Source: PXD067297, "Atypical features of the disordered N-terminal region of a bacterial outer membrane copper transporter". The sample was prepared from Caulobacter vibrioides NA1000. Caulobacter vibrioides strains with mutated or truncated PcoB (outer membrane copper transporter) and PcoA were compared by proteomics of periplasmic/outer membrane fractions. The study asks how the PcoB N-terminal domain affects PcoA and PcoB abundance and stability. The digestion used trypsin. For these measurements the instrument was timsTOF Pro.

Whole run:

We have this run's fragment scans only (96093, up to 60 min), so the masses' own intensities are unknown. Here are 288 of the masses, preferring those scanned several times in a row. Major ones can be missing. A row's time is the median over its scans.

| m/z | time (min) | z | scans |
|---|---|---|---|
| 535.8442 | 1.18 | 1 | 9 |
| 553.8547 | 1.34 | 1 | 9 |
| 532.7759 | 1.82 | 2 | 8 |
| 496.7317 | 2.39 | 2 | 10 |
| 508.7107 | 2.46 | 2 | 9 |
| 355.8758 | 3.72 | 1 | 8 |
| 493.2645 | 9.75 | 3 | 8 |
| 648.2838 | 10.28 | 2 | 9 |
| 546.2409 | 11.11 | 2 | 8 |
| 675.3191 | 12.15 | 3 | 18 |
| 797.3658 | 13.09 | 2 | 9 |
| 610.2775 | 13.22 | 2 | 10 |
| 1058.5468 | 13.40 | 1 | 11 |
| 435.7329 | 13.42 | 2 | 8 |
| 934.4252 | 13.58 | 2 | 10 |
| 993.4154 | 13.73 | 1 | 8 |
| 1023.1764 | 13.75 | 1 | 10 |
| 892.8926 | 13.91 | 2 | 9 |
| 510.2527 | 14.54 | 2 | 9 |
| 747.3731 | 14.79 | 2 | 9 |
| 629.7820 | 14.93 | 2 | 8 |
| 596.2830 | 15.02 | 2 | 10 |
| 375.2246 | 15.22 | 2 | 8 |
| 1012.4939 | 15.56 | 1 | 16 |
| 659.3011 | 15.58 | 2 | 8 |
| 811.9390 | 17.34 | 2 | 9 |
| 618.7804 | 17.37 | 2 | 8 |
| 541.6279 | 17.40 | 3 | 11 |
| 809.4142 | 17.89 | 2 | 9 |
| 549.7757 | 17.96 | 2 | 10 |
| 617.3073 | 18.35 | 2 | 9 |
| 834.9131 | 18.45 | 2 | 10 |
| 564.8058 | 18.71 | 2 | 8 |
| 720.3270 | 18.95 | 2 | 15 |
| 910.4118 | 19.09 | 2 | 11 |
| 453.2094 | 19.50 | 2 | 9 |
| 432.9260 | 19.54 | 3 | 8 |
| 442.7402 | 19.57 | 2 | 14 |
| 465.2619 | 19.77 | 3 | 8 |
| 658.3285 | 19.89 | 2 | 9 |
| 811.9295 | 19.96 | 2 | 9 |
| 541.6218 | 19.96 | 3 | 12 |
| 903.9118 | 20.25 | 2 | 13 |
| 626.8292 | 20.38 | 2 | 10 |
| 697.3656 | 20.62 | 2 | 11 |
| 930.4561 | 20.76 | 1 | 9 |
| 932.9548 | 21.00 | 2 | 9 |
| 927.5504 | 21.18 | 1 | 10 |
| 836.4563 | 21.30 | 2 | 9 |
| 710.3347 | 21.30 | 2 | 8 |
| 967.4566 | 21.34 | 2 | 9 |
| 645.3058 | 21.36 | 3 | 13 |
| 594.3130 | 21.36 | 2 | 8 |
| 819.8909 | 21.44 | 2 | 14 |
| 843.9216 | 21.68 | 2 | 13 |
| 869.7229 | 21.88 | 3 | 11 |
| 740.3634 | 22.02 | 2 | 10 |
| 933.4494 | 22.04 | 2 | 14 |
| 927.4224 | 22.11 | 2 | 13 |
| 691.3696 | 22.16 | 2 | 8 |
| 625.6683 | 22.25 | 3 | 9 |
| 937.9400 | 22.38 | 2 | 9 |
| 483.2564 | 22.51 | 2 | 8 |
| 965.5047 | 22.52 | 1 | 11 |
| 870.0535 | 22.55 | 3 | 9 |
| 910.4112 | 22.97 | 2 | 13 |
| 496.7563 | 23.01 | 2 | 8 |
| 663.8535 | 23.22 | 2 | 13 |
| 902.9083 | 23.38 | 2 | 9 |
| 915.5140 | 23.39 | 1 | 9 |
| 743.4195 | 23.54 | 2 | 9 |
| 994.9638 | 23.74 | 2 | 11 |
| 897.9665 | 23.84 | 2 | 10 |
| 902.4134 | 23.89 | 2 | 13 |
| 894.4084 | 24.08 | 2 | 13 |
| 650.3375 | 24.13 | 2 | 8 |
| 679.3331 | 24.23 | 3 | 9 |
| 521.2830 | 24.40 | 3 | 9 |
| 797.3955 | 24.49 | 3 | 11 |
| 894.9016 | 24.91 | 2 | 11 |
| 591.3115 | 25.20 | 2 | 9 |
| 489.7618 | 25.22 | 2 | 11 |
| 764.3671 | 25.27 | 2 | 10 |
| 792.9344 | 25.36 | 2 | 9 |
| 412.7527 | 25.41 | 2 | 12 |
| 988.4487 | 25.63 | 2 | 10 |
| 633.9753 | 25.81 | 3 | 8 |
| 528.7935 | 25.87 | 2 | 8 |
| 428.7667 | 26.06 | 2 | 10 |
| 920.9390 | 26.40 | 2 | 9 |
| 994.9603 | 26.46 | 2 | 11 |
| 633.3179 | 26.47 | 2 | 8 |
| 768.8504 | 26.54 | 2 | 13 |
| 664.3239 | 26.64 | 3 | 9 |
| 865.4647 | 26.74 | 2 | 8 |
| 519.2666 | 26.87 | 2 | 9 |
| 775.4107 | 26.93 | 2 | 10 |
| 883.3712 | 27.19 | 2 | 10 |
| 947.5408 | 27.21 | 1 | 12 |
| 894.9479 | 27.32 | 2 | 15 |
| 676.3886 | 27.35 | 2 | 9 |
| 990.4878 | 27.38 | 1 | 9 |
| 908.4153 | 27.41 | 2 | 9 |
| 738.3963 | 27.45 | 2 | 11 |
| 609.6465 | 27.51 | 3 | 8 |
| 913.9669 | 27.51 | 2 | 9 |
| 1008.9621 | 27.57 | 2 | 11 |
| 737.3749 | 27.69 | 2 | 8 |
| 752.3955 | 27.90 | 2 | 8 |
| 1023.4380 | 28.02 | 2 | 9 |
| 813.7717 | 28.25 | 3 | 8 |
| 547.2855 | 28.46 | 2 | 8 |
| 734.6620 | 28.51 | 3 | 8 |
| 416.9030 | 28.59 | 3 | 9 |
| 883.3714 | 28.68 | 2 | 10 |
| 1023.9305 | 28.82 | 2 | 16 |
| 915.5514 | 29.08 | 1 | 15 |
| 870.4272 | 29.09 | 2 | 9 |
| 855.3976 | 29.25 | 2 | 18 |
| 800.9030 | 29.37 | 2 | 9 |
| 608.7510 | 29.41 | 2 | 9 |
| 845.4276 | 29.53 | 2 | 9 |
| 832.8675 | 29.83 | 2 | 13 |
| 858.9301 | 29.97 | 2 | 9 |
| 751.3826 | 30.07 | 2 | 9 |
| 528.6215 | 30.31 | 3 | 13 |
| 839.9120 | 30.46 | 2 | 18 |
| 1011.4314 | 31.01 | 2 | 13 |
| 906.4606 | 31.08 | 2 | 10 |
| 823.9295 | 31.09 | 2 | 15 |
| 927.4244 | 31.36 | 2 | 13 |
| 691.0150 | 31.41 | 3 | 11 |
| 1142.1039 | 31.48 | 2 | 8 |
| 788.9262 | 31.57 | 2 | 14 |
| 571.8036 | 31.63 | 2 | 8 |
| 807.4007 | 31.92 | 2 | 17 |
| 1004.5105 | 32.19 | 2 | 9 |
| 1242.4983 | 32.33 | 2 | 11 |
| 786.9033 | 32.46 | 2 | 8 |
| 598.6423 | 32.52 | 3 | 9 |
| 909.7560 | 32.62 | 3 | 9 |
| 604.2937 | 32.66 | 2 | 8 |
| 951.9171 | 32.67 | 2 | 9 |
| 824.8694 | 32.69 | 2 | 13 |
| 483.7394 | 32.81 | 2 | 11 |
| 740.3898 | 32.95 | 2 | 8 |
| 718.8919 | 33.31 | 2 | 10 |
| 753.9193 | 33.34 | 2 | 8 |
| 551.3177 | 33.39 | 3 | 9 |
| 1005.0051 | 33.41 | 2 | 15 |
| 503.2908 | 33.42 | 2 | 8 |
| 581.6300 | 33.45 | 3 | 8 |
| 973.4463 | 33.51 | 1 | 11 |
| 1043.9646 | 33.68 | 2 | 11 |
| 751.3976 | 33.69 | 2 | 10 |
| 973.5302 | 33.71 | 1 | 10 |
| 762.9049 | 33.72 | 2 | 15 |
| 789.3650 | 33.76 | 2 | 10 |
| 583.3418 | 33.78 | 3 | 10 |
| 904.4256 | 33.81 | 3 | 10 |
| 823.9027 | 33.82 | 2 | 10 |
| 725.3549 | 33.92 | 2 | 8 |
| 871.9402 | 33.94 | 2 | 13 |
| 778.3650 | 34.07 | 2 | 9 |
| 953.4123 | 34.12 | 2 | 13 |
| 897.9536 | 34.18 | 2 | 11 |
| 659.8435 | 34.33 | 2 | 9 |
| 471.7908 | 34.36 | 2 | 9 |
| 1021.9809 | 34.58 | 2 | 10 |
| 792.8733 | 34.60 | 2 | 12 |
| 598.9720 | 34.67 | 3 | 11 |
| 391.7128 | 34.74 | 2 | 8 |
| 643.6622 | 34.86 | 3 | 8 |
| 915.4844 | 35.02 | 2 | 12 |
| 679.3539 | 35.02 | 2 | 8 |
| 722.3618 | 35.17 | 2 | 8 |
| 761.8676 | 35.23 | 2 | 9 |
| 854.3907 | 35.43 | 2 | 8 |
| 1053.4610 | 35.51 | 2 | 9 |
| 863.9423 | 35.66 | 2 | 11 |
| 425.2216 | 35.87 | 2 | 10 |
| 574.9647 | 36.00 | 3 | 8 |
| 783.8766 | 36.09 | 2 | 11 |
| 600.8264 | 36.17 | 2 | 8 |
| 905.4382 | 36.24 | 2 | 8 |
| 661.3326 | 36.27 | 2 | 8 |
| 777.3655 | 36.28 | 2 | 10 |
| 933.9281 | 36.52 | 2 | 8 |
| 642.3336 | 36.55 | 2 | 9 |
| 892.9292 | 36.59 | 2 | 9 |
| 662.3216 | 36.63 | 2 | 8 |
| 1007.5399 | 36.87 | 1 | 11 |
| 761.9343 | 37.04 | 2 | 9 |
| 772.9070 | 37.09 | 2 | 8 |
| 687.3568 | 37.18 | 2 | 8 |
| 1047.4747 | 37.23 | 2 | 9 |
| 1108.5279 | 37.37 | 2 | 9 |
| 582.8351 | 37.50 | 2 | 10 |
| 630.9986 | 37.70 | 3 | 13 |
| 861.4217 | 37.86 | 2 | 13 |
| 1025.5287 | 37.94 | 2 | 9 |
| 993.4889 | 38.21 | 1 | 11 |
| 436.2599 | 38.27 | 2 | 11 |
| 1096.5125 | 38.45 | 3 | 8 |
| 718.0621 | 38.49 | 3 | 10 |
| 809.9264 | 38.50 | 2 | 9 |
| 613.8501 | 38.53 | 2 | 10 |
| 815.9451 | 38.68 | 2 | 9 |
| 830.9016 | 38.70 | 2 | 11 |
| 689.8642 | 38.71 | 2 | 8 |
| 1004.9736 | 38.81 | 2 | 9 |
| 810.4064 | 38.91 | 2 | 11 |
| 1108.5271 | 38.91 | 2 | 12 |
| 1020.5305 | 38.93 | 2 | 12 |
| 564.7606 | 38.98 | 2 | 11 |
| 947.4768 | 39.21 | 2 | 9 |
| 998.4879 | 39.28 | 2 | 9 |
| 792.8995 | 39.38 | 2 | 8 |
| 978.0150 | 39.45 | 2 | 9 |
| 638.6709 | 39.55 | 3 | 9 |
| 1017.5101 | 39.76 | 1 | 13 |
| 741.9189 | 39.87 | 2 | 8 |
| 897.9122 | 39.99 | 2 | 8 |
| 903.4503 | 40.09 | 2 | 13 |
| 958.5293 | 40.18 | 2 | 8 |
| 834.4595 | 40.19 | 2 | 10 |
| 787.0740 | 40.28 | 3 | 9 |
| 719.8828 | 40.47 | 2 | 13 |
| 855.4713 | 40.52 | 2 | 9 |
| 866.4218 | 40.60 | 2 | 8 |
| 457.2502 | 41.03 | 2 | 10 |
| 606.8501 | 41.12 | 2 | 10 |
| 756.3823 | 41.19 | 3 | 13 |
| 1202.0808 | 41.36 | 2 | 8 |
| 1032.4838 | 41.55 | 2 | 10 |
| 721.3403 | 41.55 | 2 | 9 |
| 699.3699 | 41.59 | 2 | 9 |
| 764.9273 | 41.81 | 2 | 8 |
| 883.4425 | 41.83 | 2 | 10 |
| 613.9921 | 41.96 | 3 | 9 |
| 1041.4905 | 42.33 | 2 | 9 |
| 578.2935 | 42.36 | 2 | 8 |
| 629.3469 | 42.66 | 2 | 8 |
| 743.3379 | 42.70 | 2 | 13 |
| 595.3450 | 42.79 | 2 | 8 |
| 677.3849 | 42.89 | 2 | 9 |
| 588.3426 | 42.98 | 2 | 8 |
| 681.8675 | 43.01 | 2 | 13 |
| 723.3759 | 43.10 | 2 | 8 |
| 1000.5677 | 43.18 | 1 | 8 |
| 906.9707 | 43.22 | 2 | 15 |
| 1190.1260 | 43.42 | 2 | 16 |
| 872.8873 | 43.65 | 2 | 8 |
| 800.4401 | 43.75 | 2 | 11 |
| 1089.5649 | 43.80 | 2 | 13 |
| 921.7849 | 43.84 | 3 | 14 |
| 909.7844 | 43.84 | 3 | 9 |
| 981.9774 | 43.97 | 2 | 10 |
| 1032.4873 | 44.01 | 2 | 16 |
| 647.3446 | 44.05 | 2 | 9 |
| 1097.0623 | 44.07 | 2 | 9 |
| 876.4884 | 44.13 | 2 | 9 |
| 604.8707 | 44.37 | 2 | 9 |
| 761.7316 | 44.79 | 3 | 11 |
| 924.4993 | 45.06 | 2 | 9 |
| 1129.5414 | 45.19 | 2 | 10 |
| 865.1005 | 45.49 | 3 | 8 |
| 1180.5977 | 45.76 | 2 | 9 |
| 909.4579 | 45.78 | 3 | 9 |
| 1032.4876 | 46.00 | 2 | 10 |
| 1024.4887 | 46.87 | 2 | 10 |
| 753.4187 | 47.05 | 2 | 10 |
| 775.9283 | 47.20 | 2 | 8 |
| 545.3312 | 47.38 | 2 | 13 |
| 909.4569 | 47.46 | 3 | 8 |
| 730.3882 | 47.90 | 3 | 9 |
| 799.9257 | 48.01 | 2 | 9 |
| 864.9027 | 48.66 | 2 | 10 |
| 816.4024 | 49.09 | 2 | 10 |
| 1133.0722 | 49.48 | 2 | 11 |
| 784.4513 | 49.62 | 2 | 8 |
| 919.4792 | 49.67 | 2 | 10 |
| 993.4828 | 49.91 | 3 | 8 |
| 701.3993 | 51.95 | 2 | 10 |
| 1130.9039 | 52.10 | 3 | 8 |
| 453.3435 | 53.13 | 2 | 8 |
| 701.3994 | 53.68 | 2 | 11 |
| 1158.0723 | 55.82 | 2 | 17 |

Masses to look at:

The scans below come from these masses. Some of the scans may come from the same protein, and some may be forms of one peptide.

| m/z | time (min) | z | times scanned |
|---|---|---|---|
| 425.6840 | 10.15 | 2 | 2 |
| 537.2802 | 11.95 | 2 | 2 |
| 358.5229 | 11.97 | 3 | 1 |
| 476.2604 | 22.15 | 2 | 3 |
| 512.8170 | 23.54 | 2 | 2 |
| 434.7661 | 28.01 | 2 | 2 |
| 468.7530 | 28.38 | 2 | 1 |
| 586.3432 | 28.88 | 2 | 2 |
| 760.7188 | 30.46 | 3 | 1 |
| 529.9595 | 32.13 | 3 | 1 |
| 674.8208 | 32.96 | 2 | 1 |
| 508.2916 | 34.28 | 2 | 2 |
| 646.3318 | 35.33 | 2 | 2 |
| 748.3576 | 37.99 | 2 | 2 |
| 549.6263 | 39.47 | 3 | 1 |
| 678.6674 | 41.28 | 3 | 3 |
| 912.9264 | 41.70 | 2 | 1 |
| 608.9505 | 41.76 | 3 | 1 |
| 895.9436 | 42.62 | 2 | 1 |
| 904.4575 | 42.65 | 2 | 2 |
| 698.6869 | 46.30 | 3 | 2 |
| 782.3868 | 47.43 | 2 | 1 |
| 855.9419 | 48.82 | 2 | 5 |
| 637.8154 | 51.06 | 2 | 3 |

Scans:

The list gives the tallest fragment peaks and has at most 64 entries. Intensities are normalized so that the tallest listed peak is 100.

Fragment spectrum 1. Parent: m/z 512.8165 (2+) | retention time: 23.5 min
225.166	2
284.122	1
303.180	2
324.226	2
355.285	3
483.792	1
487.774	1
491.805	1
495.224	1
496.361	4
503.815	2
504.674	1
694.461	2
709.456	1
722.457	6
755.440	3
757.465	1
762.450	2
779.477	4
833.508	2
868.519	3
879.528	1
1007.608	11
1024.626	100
Peak assignments:
  1024.626 prec
  722.457 b6
  496.361 b4
  779.477 b7
  355.285 a3
  868.519 y8
  755.440 y7
  762.450 b7-NH3
  694.461 a6
  303.180 y3
  503.815 prec-H2O^2
Likeliest peptide: RLILPEGAR (firm)
Source protein: N-succinylglutamate 5-semialdehyde dehydrogenase 1 (astD1, Q9AAL5)

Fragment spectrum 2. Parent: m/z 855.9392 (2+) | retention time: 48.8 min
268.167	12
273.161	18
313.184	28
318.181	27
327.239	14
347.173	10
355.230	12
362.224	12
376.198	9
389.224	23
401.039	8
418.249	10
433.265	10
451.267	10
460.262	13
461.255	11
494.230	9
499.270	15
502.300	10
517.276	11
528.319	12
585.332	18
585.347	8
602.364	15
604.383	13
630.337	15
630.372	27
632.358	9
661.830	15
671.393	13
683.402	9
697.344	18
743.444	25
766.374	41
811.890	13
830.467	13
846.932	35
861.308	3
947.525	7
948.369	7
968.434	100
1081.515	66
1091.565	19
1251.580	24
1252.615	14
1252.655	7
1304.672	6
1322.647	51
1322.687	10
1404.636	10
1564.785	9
Peak assignments:
  968.434 y8
  1081.515 y9
  1322.647 y12
  766.374 y6
  846.932 prec-H2O^2
  630.372 b7
  318.181 b3
  743.444 b8
  389.224 b4
  697.344 y13^2
  499.270 b6-H2O
  602.364 a7
  661.830 y12^2
  460.262 b5
  830.467 b9
  517.276 b6
  451.267 y3
  1304.672 y12-H2O
Likeliest peptide: FGLAAGLISDDEALYR (firm)
Source protein: N-succinylglutamate 5-semialdehyde dehydrogenase 1 (astD1, Q9AAL5)

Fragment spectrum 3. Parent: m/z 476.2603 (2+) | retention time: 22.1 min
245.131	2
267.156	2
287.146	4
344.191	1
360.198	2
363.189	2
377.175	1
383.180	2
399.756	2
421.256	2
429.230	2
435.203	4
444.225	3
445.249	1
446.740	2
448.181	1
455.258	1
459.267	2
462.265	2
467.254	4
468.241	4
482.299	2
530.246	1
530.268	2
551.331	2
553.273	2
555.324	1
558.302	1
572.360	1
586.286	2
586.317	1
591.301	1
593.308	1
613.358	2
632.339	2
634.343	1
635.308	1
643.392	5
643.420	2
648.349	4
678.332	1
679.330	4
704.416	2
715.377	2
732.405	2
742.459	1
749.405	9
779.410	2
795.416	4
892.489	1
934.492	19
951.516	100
Peak assignments:
  951.516 prec
  287.146 b2-NH3
  467.254 prec-H2O^2
  648.349 y5
  795.416 y6
  462.265 y4
  344.191 y3-NH3
  678.332 b5
  591.301 b4
Likeliest peptide: RFWTSVR (good)
Source protein: N-succinylglutamate 5-semialdehyde dehydrogenase 1 (astD1, Q9AAL5)

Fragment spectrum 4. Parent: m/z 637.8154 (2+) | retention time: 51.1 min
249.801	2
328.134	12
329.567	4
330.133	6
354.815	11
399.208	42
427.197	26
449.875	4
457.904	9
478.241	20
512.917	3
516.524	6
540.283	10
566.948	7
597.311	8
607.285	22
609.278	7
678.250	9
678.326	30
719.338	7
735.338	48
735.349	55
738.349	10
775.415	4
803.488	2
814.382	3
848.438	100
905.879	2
Peak assignments:
  848.438 y8
  735.349 y7
  399.208 a4
  678.326 y6
  427.197 b4
  607.285 y5
  478.241 y4
  328.134 b3
  540.283 b5
  597.311 b6
Likeliest peptide: C[+39.9949]ALVIGAEAMTR (fair)
Source protein: Beta-ketoacyl-[acyl-carrier-protein] synthase III (fabH, Q9A8I4), if the peptide is right

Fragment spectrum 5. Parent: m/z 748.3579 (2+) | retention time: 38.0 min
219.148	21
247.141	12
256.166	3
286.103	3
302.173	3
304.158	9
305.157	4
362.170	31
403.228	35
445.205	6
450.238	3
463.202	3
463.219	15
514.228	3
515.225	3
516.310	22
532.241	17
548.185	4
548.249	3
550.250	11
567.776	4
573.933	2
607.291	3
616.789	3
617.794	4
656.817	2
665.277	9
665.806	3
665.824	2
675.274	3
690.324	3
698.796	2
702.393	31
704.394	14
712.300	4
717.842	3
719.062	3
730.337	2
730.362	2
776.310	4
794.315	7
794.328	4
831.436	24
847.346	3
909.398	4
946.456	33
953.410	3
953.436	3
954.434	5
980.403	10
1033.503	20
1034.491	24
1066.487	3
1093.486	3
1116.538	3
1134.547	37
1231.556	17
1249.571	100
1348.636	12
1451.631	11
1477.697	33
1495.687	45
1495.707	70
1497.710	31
Peak assignments:
  1249.571 y10
  1495.707 prec
  1134.547 y9
  403.228 y3
  946.456 y7
  702.393 y5
  362.170 b3
  831.436 y6
  516.310 y4
  219.148 a2
  1033.503 y8
  1231.556 y10-H2O
  532.241 b5-H2O
  463.219 b4
  1348.636 y11
  247.141 b2
  550.250 b5
  980.403 b8
  304.158 y2
  665.277 b6
  794.315 b7
  445.205 b4-H2O
  567.776 y9^2
  776.310 b7-H2O
  1116.538 y9-H2O
  1093.486 b9
  665.824 y11-H2O^2
Likeliest peptide: FVDTSDEWIVER (firm)
Source protein: Beta-ketoacyl-[acyl-carrier-protein] synthase III (fabH, Q9A8I4)

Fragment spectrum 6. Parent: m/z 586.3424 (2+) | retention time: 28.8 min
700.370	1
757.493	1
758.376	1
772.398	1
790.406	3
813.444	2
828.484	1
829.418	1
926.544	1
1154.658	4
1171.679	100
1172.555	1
Peak assignments:
  1171.679 prec
  813.444 b7
  700.370 b6
  757.493 y7
  926.544 b8
Likeliest peptide: REEIATLIAR (good)
Source protein: N-succinylglutamate 5-semialdehyde dehydrogenase 1 (astD1, Q9AAL5)

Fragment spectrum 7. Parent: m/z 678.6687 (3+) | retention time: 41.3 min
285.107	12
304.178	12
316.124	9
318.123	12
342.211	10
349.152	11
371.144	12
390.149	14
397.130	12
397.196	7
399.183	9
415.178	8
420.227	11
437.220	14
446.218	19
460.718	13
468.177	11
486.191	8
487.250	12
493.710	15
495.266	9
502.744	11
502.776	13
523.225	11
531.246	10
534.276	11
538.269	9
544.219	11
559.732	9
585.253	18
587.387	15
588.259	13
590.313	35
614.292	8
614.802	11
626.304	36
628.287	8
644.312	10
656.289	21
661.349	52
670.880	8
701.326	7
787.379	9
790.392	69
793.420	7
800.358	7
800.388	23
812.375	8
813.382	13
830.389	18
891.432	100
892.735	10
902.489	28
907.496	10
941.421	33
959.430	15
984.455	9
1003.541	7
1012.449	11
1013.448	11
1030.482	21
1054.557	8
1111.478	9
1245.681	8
Peak assignments:
  891.432 y9
  790.392 y8
  661.349 y7
  626.304 b6-H2O
  590.313 y6
  941.421 b8-H2O
  1030.482 b9
  446.218 y9^2
  830.389 b7
  959.430 b8
  437.220 y9-H2O^2
  502.776 y10^2
  544.219 internal-PMWE
  1013.448 b9-NH3
  1012.449 b9-H2O
  644.312 b6
  399.183 b4-NH3
  495.266 b5-H2O
  614.292 b11-NH3^2
  812.375 b7-H2O
  415.178 internal-PMW
Likeliest peptide: ETGKPMWEALTEADSVAAK (good)
Source protein: N-succinylglutamate 5-semialdehyde dehydrogenase 1 (astD1, Q9AAL5)

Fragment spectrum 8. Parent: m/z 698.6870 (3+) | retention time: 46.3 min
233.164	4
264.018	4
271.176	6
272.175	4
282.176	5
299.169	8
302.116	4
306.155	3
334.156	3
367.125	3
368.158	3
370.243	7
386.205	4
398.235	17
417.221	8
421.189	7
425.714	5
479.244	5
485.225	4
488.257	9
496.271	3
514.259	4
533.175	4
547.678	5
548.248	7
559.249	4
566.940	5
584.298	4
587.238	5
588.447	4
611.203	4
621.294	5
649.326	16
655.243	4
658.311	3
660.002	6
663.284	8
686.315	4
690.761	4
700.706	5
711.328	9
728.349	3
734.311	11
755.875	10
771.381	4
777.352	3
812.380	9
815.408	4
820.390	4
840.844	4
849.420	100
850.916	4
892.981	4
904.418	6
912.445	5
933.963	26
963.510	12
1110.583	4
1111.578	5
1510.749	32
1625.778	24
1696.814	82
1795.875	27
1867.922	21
Peak assignments:
  1696.814 y14
  1510.749 y12
  1795.875 y15
  933.963 y16^2
  1625.778 y13
  398.235 b5
  963.510 y8
  755.875 y12^2
  488.257 y4
  299.169 b4
  417.221 y3
  370.243 a5
  548.248 internal-VDWF
  271.176 a4
  425.714 y7^2
  1111.578 y9+i
  1110.583 y9
  584.298 b7
  334.156 internal-WF
Likeliest peptide: AGVAVADVDWFIPHQANQR (firm)
Source protein: Beta-ketoacyl-[acyl-carrier-protein] synthase III (fabH, Q9A8I4)

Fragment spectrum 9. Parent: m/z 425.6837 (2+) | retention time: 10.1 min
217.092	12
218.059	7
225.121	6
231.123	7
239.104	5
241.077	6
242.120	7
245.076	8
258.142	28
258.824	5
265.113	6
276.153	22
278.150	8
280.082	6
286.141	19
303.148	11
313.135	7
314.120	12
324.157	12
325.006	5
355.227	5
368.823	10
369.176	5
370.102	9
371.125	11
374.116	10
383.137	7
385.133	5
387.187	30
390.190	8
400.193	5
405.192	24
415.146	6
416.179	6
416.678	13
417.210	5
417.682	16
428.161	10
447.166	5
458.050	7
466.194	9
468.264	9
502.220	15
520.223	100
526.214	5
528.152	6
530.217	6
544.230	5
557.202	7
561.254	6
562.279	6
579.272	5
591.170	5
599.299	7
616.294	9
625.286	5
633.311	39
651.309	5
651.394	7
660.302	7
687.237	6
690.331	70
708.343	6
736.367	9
Peak assignments:
  520.223 y4
  690.331 y6
  633.311 y5
  387.187 y3-H2O
  258.142 y2-H2O
  405.192 y3
  276.153 y2
  286.141 internal-GID
  502.220 y4-H2O
  416.678 prec-H2O^2
  303.148 a3
  374.116 internal-DEE
  428.161 b4-H2O
  616.294 y5-NH3
  245.076 internal-DE
  313.135 b3-H2O
  218.059 b2
  557.202 b5-H2O
Likeliest peptide: C[+57.0215]GIDEEK (firm)
Source protein: Beta-ketoacyl-[acyl-carrier-protein] synthase III (fabH, Q9A8I4)

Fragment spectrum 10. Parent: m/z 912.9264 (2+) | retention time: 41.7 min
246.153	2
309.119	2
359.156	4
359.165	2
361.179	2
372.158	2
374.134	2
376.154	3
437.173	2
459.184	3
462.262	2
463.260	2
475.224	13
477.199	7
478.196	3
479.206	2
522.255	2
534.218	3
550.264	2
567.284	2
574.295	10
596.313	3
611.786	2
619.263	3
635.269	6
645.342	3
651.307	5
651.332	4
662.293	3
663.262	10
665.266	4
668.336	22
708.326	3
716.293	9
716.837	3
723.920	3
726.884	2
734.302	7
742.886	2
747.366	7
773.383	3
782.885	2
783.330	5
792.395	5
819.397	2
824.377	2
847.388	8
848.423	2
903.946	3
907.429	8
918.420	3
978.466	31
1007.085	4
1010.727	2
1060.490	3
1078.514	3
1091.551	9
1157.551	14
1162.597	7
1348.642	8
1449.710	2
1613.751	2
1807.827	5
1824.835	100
Peak assignments:
  1824.835 prec
  978.466 y9
  475.224 y4
  574.295 y5
  663.262 b6
  716.293 b7-H2O
  1091.551 y10
  1348.642 y13
  847.388 b8
  907.429 y8
  1162.597 y11
  734.302 b7
  477.199 b4
  635.269 a6
  792.395 y7
  359.156 internal-TGEA
  459.184 b4-H2O
  716.837 y14-NH3^2
  918.420 b9
  376.154 b3
  534.218 b5
  645.342 y6
  1449.710 y14
  246.153 y2
  361.179 y3
Likeliest peptide: DPYTGEAIADFAVNDAR (firm)
Source protein: N-succinylglutamate 5-semialdehyde dehydrogenase 1 (astD1, Q9AAL5)

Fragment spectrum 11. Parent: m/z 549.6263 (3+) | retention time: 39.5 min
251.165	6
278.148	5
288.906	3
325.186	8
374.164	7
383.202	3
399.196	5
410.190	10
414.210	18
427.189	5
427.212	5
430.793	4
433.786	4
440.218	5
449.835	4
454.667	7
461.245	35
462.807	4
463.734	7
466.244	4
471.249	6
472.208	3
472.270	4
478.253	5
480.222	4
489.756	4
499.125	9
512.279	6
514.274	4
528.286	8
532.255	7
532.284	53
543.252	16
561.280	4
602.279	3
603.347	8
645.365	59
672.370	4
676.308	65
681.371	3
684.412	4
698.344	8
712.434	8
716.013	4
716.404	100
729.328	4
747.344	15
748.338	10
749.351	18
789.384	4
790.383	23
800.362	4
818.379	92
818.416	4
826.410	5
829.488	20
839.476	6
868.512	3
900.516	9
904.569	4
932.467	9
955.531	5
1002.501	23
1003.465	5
Peak assignments:
  716.404 y7
  818.379 b8
  676.308 b6
  645.365 y6
  532.284 y5
  461.245 y4
  790.383 a8
  1002.501 b10
  829.488 y8
  414.210 b4
  747.344 b7
  900.516 y9
  729.328 b7-H2O
  514.274 y5-H2O
  466.244 b9^2
  800.362 b8-H2O
  561.280 b5
Likeliest peptide: RAADFDAALALANATR (firm)
Source protein: N-succinylglutamate 5-semialdehyde dehydrogenase 1 (astD1, Q9AAL5)

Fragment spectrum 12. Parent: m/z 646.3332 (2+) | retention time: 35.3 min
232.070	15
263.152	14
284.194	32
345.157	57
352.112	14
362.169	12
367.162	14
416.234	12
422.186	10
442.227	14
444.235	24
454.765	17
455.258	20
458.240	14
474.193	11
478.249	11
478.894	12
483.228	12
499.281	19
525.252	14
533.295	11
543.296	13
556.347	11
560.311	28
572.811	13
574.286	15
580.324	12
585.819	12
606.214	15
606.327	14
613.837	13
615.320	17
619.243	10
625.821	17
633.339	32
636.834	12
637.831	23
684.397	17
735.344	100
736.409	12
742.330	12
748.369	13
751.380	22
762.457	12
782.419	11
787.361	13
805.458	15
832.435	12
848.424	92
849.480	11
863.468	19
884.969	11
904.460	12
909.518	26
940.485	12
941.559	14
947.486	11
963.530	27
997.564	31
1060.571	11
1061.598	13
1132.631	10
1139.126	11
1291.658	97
Peak assignments:
  735.344 y7
  848.424 y8
  345.157 b3
  284.194 internal-ALV
  444.235 b4
  232.070 b2
  947.486 y9
  1060.571 y10
  478.249 y4
Likeliest peptide: C[+57.0215]ALVIGAEAMTR (good)
Source protein: Beta-ketoacyl-[acyl-carrier-protein] synthase III (fabH, Q9A8I4)

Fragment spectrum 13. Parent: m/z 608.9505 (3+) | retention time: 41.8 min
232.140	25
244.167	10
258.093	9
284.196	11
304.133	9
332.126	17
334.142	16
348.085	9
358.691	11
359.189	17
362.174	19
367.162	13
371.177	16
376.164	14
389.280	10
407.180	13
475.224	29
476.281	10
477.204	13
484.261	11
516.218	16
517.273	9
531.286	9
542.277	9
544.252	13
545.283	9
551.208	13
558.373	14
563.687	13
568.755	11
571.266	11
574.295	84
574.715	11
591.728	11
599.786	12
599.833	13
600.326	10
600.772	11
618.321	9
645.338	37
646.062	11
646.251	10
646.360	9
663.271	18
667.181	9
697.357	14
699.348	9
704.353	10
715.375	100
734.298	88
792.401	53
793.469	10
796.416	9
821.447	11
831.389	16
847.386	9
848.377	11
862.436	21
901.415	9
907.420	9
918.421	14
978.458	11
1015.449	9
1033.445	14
The same neutral mass as scan 10, at another charge and at about the same time. Recurring here: scan 10's b8, b9, y4, y5, y6, y7, y8 and y9.
Peak assignments:
  734.298 b7
  574.295 y5
  792.401 y7
  645.338 y6
  475.224 y4
  362.174 internal-PYT
  663.271 b6
  516.218 b5-H2O
  334.142 internal-ADF
  918.421 b9
  1033.445 b10
  477.204 b4
  978.458 y9
  907.420 y8
  1015.449 b10-H2O
  847.386 b8
Likeliest peptide: DPYTGEAIADFAVNDAR (firm)
Source protein: N-succinylglutamate 5-semialdehyde dehydrogenase 1 (astD1, Q9AAL5)

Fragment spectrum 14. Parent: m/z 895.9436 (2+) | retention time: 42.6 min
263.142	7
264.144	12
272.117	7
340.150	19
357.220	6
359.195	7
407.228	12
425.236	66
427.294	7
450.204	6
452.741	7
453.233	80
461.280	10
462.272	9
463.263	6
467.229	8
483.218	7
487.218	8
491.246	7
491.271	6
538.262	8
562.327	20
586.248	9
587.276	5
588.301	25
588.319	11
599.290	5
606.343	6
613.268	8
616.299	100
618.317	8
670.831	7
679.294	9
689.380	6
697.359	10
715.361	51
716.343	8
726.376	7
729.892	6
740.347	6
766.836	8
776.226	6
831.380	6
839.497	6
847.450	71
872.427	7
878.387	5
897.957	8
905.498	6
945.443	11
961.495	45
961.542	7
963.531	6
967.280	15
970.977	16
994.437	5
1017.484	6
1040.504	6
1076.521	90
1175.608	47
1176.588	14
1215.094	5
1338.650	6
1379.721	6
Peak assignments:
  616.299 b5
  1076.521 y12
  453.233 b4
  847.450 y9
  715.361 b6
  1175.608 y13
  961.495 y11
  588.301 y13^2
  562.327 y6
  340.150 b3
  461.280 y5
  697.359 b6-H2O
  726.376 y15^2
  263.142 internal-YV
  359.195 internal-TGTV
  452.741 y10^2
  1338.650 y14
Likeliest peptide: [-17.0265]-QDLLYVDGGPSTTGTVGK (firm)
Source protein: Beta-ketoacyl-[acyl-carrier-protein] synthase III (fabH, Q9A8I4)

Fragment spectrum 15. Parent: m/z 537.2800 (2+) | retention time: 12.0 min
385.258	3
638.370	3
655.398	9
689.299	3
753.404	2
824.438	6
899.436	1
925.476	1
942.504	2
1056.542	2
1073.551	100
Peak assignments:
  1073.551 prec
  655.398 y6
  824.438 y8-NH3
  638.370 y6-NH3
  689.299 b7
  385.258 y3
  753.404 y7-NH3
  942.504 y9
  899.436 b9
  925.476 y9-NH3
Likeliest peptide: MTADGGRPLR (good)
Source protein: N-succinylglutamate 5-semialdehyde dehydrogenase 1 (astD1, Q9AAL5)

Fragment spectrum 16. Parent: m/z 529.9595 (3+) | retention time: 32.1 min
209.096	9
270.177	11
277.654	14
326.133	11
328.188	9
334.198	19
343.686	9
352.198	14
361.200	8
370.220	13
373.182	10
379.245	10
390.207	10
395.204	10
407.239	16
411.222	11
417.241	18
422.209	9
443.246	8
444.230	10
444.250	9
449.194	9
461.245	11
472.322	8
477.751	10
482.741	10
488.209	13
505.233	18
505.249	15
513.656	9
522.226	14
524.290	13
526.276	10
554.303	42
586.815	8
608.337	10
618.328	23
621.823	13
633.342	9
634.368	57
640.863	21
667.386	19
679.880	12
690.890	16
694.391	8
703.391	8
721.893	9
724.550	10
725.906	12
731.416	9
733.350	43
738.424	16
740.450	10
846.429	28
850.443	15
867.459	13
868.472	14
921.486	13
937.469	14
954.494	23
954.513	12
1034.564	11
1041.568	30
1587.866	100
Peak assignments:
  1587.866 prec
  634.368 b6
  554.303 y6
  954.494 y10
  640.863 y13^2
  334.198 y7^2
  667.386 y7
  417.241 y5
  407.239 b4
  738.424 y8
  850.443 b8
  277.654 y6^2
  352.198 b7-H2O^2
  937.469 y10-NH3
  867.459 y9
  524.290 prec-NH3^3
  921.486 b9
  621.823 b12^2
  725.906 y15^2
  1034.564 b10
  461.245 b9^2
  477.751 y10^2
  379.245 a4
  703.391 b7-H2O
  361.200 b7^2
Likeliest peptide: HAVVNISEAIHAAAGK (firm)
Source protein: Beta-ketoacyl-[acyl-carrier-protein] synthase III (fabH, Q9A8I4)
Probably mixed in: TLLDIDNTR/2 at m/z 530.79, with y3 390.207, b4 443.246, y4 505.233, y6 733.350, y7 846.429

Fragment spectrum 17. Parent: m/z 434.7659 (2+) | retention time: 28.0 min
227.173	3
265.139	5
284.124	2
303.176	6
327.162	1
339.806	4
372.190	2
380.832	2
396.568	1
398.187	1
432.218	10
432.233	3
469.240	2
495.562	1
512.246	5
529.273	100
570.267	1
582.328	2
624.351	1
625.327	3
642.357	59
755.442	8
Peak assignments:
  529.273 y5
  642.357 y6
  432.218 y4
  755.442 y7
  303.176 y3
  265.139 y5^2
  512.246 y5-NH3
  625.327 y6-NH3
  227.173 b2
  284.124 internal-PEG
  624.351 y6-H2O
Likeliest peptide: LILPEGAR (tentative); or LLLPEGAR (tentative)
Mass alone cannot separate the I and L versions.
Source protein: N-succinylglutamate 5-semialdehyde dehydrogenase 1 (astD1, Q9AAL5)

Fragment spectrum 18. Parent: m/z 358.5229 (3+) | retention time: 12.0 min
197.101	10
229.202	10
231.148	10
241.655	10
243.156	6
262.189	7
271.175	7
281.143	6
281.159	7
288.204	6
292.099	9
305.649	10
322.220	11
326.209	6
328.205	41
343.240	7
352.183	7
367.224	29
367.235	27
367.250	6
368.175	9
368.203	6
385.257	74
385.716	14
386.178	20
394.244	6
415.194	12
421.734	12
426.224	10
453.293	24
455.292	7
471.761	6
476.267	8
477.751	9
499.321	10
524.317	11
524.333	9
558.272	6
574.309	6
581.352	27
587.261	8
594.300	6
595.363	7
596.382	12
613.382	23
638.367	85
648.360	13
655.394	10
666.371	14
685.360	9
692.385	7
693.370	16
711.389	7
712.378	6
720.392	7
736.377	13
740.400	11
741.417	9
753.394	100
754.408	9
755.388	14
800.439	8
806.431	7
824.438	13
Peak assignments:
  753.394 y7-NH3
  385.257 y3
  328.205 y6^2
  581.352 y5-NH3
  386.178 internal-DGGR
  385.716 y7^2
  824.438 y8-NH3
  655.394 y6
  524.333 y4-NH3
  271.175 y2-NH3
  281.159 y8^3
  288.204 y2
  368.203 internal-GGRP
  471.761 y9^2
Likeliest peptide: MTADGGRPLR (firm)
Source protein: N-succinylglutamate 5-semialdehyde dehydrogenase 1 (astD1, Q9AAL5)

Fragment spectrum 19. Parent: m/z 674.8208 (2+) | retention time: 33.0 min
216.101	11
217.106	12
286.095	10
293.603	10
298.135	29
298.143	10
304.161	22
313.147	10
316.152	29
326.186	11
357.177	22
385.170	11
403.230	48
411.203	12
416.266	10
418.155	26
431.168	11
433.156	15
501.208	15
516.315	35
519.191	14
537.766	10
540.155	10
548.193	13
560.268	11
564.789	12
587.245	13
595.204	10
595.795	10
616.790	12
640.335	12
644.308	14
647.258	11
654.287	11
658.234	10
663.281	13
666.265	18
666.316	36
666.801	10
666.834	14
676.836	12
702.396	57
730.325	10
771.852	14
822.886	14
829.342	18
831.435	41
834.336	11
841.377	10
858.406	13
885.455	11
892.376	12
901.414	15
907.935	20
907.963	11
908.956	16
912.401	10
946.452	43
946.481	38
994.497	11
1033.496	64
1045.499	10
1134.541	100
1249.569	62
Compared with scan 5, the neutral mass is about 147.07 Da lighter. Shared peaks include that scan's y3, y4, y5, y6, y7, y8, y9 and y10. Shifted by that mass: that scan's b4 to 316.152 (b3 here).
Peak assignments:
  1134.541 y9
  1033.496 y8
  1249.569 y10
  702.396 y5
  403.230 y3
  946.452 y7
  831.435 y6
  666.316 prec-NH3^2
  516.315 y4
  316.152 b3
  304.161 y2
  433.156 internal-TSDE
  647.258 b6
  385.170 b4-H2O
  1045.499 b9
  298.143 b3-H2O
Likeliest peptide: VDTSDEWIVER (firm)
Source protein: Beta-ketoacyl-[acyl-carrier-protein] synthase III (fabH, Q9A8I4)

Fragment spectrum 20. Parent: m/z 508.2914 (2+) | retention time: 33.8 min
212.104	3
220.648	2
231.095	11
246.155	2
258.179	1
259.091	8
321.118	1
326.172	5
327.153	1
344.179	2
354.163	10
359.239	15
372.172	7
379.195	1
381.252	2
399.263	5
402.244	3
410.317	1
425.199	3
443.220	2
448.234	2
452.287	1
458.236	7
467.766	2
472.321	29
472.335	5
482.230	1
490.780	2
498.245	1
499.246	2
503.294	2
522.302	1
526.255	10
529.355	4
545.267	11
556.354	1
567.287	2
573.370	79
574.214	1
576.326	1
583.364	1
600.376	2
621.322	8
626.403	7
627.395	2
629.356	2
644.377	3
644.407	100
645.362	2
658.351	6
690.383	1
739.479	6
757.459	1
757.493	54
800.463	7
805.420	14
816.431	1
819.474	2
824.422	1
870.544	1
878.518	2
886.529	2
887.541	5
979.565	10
Peak assignments:
  644.407 y6
  573.370 y5
  757.493 y7
  472.321 y4
  359.239 y3
  231.095 a2
  526.255 b5-H2O
  354.163 b3-H2O
  259.091 b2
  372.172 b3
  626.403 y6-H2O
  739.479 y7-H2O
  425.199 b4-H2O
  246.155 y2
  344.179 a3
  886.529 y8
Likeliest peptide: EEIATLIAR (firm)
Source protein: N-succinylglutamate 5-semialdehyde dehydrogenase 1 (astD1, Q9AAL5)

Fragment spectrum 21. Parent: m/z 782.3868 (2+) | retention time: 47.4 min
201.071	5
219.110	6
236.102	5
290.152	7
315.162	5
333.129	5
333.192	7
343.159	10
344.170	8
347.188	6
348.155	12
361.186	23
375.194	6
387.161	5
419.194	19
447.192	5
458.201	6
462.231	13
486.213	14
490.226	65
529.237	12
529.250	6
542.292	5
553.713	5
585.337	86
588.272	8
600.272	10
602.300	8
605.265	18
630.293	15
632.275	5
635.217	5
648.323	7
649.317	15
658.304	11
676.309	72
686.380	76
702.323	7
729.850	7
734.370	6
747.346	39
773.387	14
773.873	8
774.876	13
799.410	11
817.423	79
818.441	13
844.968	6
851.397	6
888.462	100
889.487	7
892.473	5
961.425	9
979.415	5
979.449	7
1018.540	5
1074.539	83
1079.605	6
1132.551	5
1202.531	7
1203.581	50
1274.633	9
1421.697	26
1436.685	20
Peak assignments:
  888.462 y8
  585.337 y5
  1074.539 y9
  817.423 y7
  686.380 y6
  676.309 b6
  490.226 b5
  1203.581 y10
  747.346 b7
  1421.697 y12
  361.186 b4
  419.194 internal-AFAE
  773.387 prec-H2O^2
  462.231 a5
  348.155 internal-FAE
  799.410 y7-H2O
  658.304 b6-H2O
  961.425 b9-H2O
  1274.633 y11
  602.300 y10^2
  773.873 prec-NH3^2
  979.449 b9
  290.152 b3
  333.192 a4
  529.250 y9-NH3^2
  375.194 y3
  458.201 internal-AEWA
Likeliest peptide: AAFAEWAMTPLAER (firm)
Source protein: N-succinylglutamate 5-semialdehyde dehydrogenase 1 (astD1, Q9AAL5)

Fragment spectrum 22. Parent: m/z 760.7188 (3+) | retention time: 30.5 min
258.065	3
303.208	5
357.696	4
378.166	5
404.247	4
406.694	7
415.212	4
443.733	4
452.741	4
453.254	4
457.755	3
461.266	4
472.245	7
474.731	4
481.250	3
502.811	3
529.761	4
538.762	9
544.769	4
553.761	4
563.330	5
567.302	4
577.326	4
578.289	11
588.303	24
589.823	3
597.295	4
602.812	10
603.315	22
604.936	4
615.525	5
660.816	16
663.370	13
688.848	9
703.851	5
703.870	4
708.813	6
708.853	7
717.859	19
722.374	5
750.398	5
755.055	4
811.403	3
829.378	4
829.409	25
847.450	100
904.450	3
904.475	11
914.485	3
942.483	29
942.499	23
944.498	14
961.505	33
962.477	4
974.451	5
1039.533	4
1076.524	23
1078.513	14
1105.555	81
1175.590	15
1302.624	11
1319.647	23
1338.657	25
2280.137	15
Relative to scan 14, this peptide measures about 489.26 Da heavier. Shared peaks include that scan's y9, y10^2, y11, y12, y13, y13^2 and y14. Shifted by that mass: that scan's b3 to 829.409 (b8 here), b4 to 942.483 (b9 here), b5 to 1105.555 (b10 here).
Peak assignments:
  847.450 y9
  1105.555 b10
  961.505 y11
  942.483 b9
  829.409 b8
  1338.657 y14
  588.303 y13^2
  1076.524 y12
  1319.647 b12
  717.859 y15-NH3^2
  660.816 y14-H2O^2
  2280.137 prec
  1175.590 y13
  663.370 y7
  904.475 y10
  1302.624 b12-NH3
  602.812 b11^2
  688.848 b13^2
  538.762 y12^2
  406.694 b8-NH3^2
  472.245 y11-H2O^2
  750.398 y8
  303.208 y3
  378.166 internal-YVD
  544.769 b10-NH3^2
  755.055 prec-NH3^3
  461.266 y5
  404.247 y4
  443.733 y10-H2O^2
  452.741 y10^2
  415.212 b8^2
  529.761 y12-H2O^2
  904.450 y18^2
  481.250 y11^2
  811.403 b8-H2O
Likeliest peptide: ADGTKQDLLYVDGGPSTTGTVGK (firm)
Source protein: Beta-ketoacyl-[acyl-carrier-protein] synthase III (fabH, Q9A8I4)

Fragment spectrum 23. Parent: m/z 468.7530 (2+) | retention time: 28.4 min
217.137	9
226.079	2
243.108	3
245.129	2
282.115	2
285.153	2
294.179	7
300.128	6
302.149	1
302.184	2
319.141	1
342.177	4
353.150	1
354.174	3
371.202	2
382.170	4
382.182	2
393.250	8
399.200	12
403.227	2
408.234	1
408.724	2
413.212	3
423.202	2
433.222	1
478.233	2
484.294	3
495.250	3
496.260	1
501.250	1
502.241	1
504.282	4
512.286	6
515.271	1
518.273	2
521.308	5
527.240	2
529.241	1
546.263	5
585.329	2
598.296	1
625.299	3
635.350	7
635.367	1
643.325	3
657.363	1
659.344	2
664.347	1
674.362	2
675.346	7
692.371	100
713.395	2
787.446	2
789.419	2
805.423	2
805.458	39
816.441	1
Peak assignments:
  692.371 y6
  805.458 y7
  399.200 internal-GNQV
  217.137 a2
  393.250 y3
  635.350 y5
  294.179 y2
  675.346 y6-NH3
  300.128 internal-GNQ
  521.308 y4
  342.177 internal-NQV
  504.282 y4-NH3
  243.108 internal-NQ
  413.212 internal-LGNQ
  643.325 b6
  403.227 y7^2
  245.129 b2
  285.153 internal-LGN
  302.149 b3
Likeliest peptide: MLGNQVFK (firm)
Source protein: Beta-ketoacyl-[acyl-carrier-protein] synthase III (fabH, Q9A8I4)

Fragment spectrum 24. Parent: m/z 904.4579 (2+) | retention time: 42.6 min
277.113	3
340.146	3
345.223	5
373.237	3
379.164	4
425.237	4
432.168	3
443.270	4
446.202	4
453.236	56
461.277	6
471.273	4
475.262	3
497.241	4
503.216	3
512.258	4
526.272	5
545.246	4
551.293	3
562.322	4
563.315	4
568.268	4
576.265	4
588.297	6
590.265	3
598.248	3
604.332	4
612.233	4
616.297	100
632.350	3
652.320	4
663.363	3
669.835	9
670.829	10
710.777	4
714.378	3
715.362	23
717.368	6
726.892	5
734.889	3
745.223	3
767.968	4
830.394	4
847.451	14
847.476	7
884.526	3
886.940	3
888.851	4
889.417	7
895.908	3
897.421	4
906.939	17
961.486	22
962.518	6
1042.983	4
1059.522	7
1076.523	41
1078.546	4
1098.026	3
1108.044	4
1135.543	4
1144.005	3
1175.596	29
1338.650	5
Against scan 14, the neutral mass is about 17.03 Da heavier. Shared peaks include that scan's y5, y6, y9, y11, y12, y13, y13^2 and y14.
Peak assignments:
  616.297 b5-NH3
  453.236 b4-NH3
  1076.523 y12
  1175.596 y13
  715.362 b6-NH3
  961.486 y11
  847.451 y9
  669.835 y14^2
  588.297 y13^2
  717.368 y15-H2O^2
  461.277 y5
  1338.650 y14
  443.270 y5-H2O
  562.322 y6
  830.394 b7-NH3
  663.363 y7
  714.378 b6-H2O
  340.146 b3-NH3
Likeliest peptide: QDLLYVDGGPSTTGTVGK (good)
Source protein: Beta-ketoacyl-[acyl-carrier-protein] synthase III (fabH, Q9A8I4)

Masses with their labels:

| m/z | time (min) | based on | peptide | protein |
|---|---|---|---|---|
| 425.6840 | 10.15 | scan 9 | C[+57.0215]GIDEEK | fabH |
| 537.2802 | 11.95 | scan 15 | MTADGGRPLR | astD1 |
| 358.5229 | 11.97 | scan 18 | MTADGGRPLR | astD1 |
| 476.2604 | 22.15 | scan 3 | RFWTSVR | astD1 |
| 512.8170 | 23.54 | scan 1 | RLILPEGAR | astD1 |
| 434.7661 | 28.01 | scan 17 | LILPEGAR (I or L uncertain) | astD1 |
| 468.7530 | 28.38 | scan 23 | MLGNQVFK | fabH |
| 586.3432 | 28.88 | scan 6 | REEIATLIAR | astD1 |
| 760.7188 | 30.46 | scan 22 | ADGTKQDLLYVDGGPSTTGTVGK | fabH |
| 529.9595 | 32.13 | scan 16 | HAVVNISEAIHAAAGK | fabH |
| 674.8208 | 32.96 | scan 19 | VDTSDEWIVER | fabH |
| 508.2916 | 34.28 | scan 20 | EEIATLIAR | astD1 |
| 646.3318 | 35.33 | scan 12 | C[+57.0215]ALVIGAEAMTR | fabH |
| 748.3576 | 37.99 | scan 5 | FVDTSDEWIVER | fabH |
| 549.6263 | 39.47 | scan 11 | RAADFDAALALANATR | astD1 |
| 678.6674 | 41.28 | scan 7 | ETGKPMWEALTEADSVAAK | astD1 |
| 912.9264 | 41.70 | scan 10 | DPYTGEAIADFAVNDAR | astD1 |
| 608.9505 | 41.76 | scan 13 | DPYTGEAIADFAVNDAR | astD1 |
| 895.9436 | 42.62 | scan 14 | [-17.0265]-QDLLYVDGGPSTTGTVGK | fabH |
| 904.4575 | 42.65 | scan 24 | QDLLYVDGGPSTTGTVGK | fabH |
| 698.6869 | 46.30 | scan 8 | AGVAVADVDWFIPHQANQR | fabH |
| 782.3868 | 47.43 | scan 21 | AAFAEWAMTPLAER | astD1 |
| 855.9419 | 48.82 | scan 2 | FGLAAGLISDDEALYR | astD1 |
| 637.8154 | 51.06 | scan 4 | C[+39.9949]ALVIGAEAMTR (uncertain) | fabH, if the peptide is right |

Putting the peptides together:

- Scans 1, 2, 3, 6, 7, 10, 11, 13, 15, 17, 18, 20 and 21: 11 peptides of N-succinylglutamate 5-semialdehyde dehydrogenase 1 (astD1, Q9AAL5). These scans cover residues 10-26, 37-50, 65-93, 271-279, 326-335 and 373-411 of its 472 residues.
- Scans 5, 8, 9, 12, 14, 16, 19, 22, 23 and 24: 9 peptides of Beta-ketoacyl-[acyl-carrier-protein] synthase III (fabH, Q9A8I4). These scans cover residues 25-36, 133-144, 187-209, 212-254 and 263-269 of its 322 residues. Scan 4 may belong here too.